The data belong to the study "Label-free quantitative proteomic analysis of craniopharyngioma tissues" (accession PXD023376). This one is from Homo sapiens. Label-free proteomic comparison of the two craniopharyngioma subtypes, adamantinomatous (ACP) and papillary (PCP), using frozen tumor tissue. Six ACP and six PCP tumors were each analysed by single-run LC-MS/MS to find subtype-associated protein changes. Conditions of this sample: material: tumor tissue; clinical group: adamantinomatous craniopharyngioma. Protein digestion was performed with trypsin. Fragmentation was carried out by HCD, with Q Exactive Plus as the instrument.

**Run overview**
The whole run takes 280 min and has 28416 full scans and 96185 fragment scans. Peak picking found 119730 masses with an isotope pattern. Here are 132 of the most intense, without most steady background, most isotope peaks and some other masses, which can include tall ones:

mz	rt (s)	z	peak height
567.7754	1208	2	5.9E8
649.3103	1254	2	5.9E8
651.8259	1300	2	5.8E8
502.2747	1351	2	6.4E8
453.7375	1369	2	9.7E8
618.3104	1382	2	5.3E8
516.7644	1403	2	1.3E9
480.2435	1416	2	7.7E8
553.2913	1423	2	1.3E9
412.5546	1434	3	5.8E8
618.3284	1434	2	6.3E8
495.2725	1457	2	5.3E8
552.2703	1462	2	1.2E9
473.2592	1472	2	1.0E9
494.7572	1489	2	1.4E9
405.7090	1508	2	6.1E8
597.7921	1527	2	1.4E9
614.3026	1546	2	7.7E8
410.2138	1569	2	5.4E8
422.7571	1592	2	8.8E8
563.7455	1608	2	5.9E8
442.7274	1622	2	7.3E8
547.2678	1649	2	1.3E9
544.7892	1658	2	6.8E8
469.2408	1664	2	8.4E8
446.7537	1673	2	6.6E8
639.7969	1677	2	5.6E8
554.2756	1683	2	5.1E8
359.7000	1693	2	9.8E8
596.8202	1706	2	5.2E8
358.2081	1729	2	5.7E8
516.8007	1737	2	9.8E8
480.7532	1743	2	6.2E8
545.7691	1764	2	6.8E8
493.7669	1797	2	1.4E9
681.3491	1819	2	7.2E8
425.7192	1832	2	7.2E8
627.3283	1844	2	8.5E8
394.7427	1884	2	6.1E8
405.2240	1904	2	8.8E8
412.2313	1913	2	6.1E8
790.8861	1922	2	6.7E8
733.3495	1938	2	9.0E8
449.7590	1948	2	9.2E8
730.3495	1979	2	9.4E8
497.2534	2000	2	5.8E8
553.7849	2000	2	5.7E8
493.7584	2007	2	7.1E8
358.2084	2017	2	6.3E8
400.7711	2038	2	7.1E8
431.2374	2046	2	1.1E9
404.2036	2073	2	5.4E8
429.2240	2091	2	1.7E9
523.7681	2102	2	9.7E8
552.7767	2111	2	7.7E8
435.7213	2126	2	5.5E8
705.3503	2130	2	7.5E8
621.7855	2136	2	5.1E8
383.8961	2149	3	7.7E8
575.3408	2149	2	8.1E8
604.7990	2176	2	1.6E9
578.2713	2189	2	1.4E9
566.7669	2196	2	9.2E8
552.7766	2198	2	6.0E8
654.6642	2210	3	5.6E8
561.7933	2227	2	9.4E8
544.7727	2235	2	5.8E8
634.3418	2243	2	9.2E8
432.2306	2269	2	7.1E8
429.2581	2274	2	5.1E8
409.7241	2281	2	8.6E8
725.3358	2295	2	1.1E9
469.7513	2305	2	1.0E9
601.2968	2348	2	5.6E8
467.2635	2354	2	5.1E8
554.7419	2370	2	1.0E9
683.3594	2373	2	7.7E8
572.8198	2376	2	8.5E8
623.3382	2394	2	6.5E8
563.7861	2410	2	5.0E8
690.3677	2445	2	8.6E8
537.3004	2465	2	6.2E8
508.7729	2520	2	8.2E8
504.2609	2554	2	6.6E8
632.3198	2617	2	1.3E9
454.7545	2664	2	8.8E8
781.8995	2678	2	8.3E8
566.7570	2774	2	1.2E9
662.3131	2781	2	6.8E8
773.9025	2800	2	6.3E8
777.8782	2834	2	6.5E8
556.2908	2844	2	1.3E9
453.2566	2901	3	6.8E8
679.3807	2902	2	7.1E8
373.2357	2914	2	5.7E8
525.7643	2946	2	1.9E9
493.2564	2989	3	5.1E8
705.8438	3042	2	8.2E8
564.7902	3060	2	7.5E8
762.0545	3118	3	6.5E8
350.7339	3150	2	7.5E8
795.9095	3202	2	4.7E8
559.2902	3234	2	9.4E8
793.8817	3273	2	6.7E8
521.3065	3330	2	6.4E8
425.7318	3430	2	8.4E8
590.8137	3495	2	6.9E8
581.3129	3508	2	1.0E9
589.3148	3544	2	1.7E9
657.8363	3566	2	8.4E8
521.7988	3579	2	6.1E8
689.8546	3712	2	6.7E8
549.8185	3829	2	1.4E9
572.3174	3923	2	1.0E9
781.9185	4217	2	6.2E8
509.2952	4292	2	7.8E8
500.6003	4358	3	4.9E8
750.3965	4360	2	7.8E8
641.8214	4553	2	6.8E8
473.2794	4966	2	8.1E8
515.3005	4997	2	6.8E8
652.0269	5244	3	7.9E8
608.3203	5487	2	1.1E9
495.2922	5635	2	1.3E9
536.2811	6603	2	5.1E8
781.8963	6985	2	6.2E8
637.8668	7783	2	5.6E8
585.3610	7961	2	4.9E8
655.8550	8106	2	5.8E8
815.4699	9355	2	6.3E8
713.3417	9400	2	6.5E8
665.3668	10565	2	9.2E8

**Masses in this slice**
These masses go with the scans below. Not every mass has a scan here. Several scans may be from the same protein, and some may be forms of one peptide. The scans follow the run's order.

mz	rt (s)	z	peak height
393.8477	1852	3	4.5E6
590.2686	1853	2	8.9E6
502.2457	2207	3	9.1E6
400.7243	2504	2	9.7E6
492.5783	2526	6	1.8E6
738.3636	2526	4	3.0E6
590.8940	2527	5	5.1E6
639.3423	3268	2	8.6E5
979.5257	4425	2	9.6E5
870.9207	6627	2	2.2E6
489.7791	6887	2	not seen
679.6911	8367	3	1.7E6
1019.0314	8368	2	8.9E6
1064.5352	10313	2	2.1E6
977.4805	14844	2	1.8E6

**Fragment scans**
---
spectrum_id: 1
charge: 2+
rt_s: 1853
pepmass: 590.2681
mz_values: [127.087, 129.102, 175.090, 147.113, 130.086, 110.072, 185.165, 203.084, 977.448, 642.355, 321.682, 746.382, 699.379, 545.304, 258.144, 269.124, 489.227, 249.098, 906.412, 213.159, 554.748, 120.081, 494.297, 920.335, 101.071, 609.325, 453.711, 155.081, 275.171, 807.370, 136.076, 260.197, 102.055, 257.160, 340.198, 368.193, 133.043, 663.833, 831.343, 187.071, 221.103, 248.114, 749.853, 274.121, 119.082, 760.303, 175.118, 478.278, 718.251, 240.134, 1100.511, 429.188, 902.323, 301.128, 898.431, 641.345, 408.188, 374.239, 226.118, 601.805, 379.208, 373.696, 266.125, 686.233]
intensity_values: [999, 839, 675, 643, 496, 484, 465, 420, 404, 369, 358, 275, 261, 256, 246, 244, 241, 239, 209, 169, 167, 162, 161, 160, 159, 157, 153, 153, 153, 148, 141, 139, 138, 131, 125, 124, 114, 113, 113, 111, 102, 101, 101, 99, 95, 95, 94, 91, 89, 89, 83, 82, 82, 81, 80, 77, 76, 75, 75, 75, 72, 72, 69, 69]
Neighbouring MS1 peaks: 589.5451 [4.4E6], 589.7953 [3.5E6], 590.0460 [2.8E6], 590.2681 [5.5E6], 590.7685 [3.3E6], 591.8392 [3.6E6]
Top hit: AMAC(cam)HDSFLK, 99%
Fragment matches:
147.113 y1
260.197 y2
494.297 y4
609.325 y5
746.382 y6
373.696 y6++
906.412 y7
453.711 y7++
977.448 y8
489.227 y8++
554.748 y9++
203.084 b2
274.121 b3
686.233 b6
920.335 b8
129.102 y1-H2O
130.086 y1-NH3
902.323 b8-H2O
175.090 a2
110.072 imm H
120.081 imm F
133.043 imm C(cam)

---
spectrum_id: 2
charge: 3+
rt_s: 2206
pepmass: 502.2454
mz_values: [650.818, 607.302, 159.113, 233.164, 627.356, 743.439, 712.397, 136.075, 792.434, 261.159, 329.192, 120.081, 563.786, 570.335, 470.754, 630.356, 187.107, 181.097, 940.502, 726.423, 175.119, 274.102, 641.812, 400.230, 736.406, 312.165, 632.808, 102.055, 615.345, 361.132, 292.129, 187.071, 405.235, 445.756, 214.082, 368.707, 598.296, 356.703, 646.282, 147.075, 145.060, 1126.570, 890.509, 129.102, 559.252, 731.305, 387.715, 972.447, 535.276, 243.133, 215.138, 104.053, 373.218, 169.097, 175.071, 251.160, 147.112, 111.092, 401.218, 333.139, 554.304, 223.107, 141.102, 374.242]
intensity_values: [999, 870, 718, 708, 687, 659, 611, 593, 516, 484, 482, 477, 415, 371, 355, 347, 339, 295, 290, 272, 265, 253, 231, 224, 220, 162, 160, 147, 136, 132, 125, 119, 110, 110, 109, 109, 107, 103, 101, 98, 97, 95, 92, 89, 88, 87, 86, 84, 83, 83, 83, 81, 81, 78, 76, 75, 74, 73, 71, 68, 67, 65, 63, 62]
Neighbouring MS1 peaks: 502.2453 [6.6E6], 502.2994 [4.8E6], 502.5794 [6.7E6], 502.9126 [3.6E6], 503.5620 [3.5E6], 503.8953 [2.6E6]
Top hit: TQ(deam)FEGMNHRVQR at M+1, 15%; alternatively TQFEGMNHRVQR at M+2, 10%
Fragment matches, assuming the first:
175.119 y1
405.235 y6++
940.502 y7
470.754 y7++
1126.570 y9
563.786 y9++
792.434 y6-NH3
102.055 imm E
104.053 imm M
120.081 imm F

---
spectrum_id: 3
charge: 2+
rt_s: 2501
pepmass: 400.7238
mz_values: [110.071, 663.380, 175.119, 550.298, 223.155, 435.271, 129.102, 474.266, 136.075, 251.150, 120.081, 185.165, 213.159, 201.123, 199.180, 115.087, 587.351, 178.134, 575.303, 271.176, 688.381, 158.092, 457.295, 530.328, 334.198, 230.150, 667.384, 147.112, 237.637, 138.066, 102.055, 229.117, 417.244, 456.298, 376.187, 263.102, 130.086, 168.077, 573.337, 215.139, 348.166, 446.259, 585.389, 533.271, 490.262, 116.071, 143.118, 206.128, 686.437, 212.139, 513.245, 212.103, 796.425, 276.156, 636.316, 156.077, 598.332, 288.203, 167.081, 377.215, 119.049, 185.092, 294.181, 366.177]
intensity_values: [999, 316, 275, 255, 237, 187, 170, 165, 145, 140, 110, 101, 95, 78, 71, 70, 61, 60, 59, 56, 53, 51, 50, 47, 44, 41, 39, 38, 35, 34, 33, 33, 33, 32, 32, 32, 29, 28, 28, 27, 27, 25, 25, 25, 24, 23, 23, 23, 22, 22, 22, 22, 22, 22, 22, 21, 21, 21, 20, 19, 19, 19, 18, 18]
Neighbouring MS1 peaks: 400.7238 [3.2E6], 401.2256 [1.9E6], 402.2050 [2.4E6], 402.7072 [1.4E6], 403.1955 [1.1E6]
Top hit: HIKGAM(ox)K, 40%; alternatively PNPGFLR, 10%
Fragment matches, assuming the first:
147.112 y1
550.298 y5
663.380 y6
251.150 b2
129.102 y1-H2O
130.086 y1-NH3
230.150 y2-CH4SO
533.271 y5-NH3
223.155 a2
110.071 imm H

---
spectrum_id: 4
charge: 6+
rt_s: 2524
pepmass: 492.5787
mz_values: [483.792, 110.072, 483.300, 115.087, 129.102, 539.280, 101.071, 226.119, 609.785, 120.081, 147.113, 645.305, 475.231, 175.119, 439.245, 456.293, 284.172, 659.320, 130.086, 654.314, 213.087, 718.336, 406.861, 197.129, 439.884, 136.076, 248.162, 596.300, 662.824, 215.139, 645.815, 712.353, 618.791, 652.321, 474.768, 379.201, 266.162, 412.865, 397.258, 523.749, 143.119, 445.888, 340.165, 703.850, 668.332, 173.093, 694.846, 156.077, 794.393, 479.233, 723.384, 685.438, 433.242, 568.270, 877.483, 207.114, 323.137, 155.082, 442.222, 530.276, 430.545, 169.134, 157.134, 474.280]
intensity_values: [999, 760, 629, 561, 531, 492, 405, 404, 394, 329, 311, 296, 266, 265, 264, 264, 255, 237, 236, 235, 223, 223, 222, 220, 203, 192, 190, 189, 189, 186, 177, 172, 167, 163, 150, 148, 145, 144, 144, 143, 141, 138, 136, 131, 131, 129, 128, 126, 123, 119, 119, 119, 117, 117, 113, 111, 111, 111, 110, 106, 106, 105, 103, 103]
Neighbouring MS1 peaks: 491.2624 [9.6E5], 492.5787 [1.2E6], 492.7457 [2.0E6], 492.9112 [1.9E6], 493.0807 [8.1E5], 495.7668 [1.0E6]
Top hit: VPGNFHVSTHSATAQPQNPDMTHVIHK, 90%
Fragment matches:
147.113 y1
284.172 y2
397.258 y3
433.242 y7++
539.280 y9++
596.300 y10++
197.129 b2
652.321 b6
668.332 b13++
445.888 b13+++
703.850 b14++
129.102 y1-H2O
130.086 y1-NH3
266.162 y2-H2O
530.276 y9-H2O++
659.320 b13-H2O++
694.846 b14-H2O++
169.134 a2
340.165 internal-PQN
101.071 imm Q
110.072 imm H
120.081 imm F

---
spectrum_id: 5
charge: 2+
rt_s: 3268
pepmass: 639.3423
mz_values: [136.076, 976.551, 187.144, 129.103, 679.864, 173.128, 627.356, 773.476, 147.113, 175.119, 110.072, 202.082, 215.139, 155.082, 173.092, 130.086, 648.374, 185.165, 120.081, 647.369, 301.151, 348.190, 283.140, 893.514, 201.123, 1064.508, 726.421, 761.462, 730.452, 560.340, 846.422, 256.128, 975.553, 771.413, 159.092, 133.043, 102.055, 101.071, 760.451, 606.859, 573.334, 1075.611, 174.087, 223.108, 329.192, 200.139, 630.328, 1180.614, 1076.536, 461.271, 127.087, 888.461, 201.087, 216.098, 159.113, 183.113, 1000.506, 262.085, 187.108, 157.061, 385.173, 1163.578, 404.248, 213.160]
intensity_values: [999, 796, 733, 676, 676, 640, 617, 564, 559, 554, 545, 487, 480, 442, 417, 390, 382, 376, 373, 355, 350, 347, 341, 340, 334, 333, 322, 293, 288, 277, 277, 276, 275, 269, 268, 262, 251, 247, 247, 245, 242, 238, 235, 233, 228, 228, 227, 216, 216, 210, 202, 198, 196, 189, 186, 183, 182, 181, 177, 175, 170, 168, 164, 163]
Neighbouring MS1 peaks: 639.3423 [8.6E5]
Top hit: PGTEYGIGVSAVK, 99%
Fragment matches:
147.113 y1
404.248 y4
560.340 y6
730.452 y8
893.514 y9
1180.614 y12
155.082 b2
256.128 b3
385.173 b4
129.103 y1-H2O
130.086 y1-NH3
1163.578 y12-NH3
127.087 a2
630.328 prec-H2O++
102.055 imm E
136.076 imm Y

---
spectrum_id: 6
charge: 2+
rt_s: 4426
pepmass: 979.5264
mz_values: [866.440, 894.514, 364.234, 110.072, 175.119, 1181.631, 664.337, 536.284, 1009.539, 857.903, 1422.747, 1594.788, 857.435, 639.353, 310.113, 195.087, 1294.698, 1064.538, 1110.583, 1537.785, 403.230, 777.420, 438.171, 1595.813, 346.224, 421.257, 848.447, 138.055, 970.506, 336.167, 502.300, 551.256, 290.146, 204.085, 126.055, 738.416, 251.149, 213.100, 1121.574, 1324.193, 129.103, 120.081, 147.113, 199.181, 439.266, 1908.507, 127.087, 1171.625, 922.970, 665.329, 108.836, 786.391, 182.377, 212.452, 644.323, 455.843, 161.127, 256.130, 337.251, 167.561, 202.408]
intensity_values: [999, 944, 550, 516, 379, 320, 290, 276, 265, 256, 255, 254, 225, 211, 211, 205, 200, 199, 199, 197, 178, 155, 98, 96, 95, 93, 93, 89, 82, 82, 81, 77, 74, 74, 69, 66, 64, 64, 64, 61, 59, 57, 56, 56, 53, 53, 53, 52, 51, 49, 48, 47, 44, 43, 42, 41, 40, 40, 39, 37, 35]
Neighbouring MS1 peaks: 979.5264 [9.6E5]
Top hit: HGLIN(deam)AGYRAIDSLSIEK, 55%
Fragment matches:
147.113 y1
1294.698 y11
1422.747 y13
1537.785 y14
195.087 b2
421.257 b4
536.284 b5
664.337 b7
129.103 y1-H2O
970.506 prec-H2O++
110.072 imm H

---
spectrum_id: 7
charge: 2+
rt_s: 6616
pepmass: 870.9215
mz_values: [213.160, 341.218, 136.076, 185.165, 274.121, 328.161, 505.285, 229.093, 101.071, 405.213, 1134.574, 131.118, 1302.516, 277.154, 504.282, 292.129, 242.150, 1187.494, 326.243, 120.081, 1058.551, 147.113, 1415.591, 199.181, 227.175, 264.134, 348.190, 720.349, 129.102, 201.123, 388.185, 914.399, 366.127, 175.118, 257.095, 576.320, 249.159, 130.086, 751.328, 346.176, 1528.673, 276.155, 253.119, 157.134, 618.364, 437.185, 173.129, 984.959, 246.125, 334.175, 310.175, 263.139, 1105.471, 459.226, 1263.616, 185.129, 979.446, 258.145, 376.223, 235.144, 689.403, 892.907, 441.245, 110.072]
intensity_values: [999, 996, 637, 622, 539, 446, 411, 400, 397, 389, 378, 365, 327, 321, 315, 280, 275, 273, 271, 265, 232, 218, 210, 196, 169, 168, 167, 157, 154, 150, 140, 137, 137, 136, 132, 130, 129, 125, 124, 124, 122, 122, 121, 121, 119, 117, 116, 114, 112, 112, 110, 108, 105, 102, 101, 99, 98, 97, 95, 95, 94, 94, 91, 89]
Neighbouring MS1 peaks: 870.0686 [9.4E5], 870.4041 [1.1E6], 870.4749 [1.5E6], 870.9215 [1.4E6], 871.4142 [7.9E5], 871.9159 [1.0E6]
Top hit: VILLDGSEYTC(cam)DVEK, 99%
Fragment matches:
147.113 y1
276.155 y2
751.328 y6
914.399 y7
1187.494 y10
1302.516 y11
1415.591 y12
1528.673 y13
213.160 b2
326.243 b3
129.102 y1-H2O
130.086 y1-NH3
258.145 y2-H2O
185.165 a2
136.076 imm Y

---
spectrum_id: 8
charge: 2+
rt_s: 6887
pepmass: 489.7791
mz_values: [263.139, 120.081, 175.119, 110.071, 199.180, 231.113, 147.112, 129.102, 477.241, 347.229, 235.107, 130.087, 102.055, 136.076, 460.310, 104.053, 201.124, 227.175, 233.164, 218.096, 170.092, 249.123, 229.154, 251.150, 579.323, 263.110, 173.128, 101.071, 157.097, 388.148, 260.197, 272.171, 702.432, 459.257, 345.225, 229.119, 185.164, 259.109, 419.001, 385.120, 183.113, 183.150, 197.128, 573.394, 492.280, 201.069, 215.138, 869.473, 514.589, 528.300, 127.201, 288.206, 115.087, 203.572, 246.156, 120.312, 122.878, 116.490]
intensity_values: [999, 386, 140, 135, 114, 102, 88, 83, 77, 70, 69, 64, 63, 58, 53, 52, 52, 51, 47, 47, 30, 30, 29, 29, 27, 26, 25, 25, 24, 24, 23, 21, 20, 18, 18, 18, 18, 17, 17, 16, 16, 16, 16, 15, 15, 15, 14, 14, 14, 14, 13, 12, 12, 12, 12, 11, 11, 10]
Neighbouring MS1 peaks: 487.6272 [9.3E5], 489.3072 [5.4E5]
Top hit: EFEIISLK, 99%
Fragment matches:
147.112 y1
260.197 y2
347.229 y3
460.310 y4
573.394 y5
702.432 y6
129.102 y1-H2O
130.087 y1-NH3
259.109 b2-H2O
388.148 b3-H2O
102.055 a1
249.123 a2
120.081 imm F

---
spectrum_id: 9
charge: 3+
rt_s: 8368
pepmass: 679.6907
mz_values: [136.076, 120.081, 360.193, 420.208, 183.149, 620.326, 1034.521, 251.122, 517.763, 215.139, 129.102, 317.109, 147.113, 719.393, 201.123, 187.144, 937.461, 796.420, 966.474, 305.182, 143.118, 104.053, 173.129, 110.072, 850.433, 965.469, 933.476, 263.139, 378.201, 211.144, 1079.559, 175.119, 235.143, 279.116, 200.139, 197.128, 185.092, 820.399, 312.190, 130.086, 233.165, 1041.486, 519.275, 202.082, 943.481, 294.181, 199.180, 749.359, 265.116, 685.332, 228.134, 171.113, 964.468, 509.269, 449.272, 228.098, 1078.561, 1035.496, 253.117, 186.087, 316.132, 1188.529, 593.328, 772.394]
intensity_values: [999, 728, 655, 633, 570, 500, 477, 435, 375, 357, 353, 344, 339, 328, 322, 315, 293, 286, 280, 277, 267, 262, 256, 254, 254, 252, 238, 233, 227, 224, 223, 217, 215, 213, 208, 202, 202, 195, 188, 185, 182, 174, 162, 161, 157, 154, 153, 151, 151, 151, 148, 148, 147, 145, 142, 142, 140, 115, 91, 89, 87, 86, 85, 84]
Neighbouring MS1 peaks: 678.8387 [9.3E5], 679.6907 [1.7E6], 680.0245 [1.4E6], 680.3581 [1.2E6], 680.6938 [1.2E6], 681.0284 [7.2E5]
Top hit: ITYVPITGGTPSMVTVDGTK, 99%
Fragment matches:
147.113 y1
305.182 y3
420.208 y4
519.275 y5
620.326 y6
719.393 y7
850.433 y8
937.461 y9
1034.521 y10
517.763 y10++
215.139 b2
378.201 b3
129.102 y1-H2O
130.086 y1-NH3
772.394 y16-NH3++
197.128 b2-H2O
360.193 b3-H2O
187.144 a2
173.129 internal-VT-CO
183.149 internal-PI-CO
185.092 internal-PS
201.123 internal-VT
211.144 internal-PI
235.143 internal-YV-CO
263.139 internal-YV
265.116 internal-TY
294.181 internal-PIT-H2O
312.190 internal-PIT
316.132 internal-PSM
104.053 imm M
136.076 imm Y

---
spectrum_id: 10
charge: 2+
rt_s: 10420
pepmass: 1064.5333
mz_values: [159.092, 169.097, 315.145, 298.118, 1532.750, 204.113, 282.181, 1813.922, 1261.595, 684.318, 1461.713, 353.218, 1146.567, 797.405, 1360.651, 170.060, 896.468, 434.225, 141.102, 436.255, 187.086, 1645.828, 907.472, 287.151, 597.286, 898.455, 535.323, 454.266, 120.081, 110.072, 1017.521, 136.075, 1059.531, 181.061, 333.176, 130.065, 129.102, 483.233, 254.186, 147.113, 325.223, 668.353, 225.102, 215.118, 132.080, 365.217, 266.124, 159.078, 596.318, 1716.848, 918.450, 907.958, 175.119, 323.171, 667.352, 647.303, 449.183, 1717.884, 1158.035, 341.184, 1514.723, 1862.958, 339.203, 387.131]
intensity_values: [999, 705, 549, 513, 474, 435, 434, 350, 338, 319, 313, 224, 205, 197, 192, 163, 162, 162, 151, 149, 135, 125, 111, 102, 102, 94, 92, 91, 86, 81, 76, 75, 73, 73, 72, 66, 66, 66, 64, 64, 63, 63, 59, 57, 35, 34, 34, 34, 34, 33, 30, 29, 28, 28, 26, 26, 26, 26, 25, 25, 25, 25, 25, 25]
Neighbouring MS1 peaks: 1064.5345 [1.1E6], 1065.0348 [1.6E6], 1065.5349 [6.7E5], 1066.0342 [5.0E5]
Top hit: WQPAIATVDSYVISYTGEK, 99%
Fragment matches:
147.113 y1
333.176 y3
434.225 y4
597.286 y5
684.318 y6
797.405 y7
896.468 y8
1059.531 y9
1146.567 y10
1261.595 y11
1360.651 y12
1461.713 y13
1532.750 y14
1645.828 y15
1716.848 y16
1813.922 y17
907.472 y17++
315.145 b2
483.233 b4
596.318 b5
667.352 b6
129.102 y1-H2O
898.455 y17-H2O++
298.118 b2-NH3
287.151 a2
141.102 internal-PA-CO
169.097 internal-PA
282.181 internal-PAI
353.218 internal-PAIA
454.266 internal-PAIAT
136.075 imm Y
159.092 imm W

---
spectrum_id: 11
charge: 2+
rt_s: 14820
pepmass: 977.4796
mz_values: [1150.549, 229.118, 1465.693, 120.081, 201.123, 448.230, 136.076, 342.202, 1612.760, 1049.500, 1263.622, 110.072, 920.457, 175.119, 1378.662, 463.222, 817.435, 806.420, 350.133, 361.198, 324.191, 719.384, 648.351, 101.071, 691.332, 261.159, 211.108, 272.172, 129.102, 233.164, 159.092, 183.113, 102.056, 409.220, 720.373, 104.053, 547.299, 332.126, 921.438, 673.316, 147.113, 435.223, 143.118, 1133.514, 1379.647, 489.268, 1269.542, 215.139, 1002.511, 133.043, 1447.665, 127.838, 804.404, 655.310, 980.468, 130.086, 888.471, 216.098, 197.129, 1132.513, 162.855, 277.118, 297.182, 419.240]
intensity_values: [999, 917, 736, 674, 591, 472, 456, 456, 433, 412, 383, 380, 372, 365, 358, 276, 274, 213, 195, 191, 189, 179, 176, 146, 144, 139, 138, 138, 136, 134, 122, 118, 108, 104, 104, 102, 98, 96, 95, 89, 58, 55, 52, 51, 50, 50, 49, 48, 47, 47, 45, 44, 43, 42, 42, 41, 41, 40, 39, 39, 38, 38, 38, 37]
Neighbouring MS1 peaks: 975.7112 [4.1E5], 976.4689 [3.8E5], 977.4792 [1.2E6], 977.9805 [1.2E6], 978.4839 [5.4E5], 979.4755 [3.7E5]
Top hit: EVIFSDITENSATVSWR, 99%
Fragment matches:
175.119 y1
361.198 y2
448.230 y3
547.299 y4
648.351 y5
719.384 y6
806.420 y7
920.457 y8
1049.500 y9
1150.549 y10
1263.622 y11
1378.662 y12
1465.693 y13
1612.760 y14
229.118 b2
342.202 b3
489.268 b4
691.332 b6
1133.514 y10-NH3
211.108 b2-H2O
324.191 b3-H2O
673.316 b6-H2O
102.056 a1
201.123 a2
197.129 internal-IT-H2O
215.139 internal-IT
233.164 internal-IF-CO
261.159 internal-IF
332.126 internal-FSD-H2O
350.133 internal-FSD
463.222 internal-IFSD
120.081 imm F
159.092 imm W

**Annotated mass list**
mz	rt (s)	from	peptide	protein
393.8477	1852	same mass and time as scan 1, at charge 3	AMAC(cam)HDSFLK	S100A11
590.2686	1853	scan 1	AMAC(cam)HDSFLK	S100A11
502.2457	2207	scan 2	TQ(deam)FEGMNHRVQR at M+1 (only a guess)	SYNE2, if the peptide is right
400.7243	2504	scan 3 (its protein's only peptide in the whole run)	HIKGAM(ox)K (only a guess)	OR7A10, if the peptide is right (rests on one peptide)
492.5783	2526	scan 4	VPGNFHVSTHSATAQPQNPDMTHVIHK	ERGIC1
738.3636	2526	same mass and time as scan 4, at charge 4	VPGNFHVSTHSATAQPQNPDMTHVIHK	ERGIC1
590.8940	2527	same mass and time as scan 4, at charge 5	VPGNFHVSTHSATAQPQNPDMTHVIHK	ERGIC1
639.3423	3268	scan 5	PGTEYGIGVSAVK	TNC
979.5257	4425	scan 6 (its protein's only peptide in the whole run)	HGLIN(deam)AGYRAIDSLSIEK (uncertain)	SARDH, if the peptide is right (rests on one peptide)
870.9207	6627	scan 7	VILLDGSEYTC(cam)DVEK	EPB41L3
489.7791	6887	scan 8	EFEIISLK	SYNE2
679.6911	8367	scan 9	ITYVPITGGTPSMVTVDGTK	TNC
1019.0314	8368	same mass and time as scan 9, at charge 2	ITYVPITGGTPSMVTVDGTK	TNC
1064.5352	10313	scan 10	WQPAIATVDSYVISYTGEK	TNC
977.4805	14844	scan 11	EVIFSDITENSATVSWR	TNC

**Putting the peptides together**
- Scans 5, 9, 10 and 11: 4 peptides of Tenascin (TNC, P24821). These scans cover residues 957-969, 1715-1731, 1742-1761 and 1819-1837 of its 2201 residues.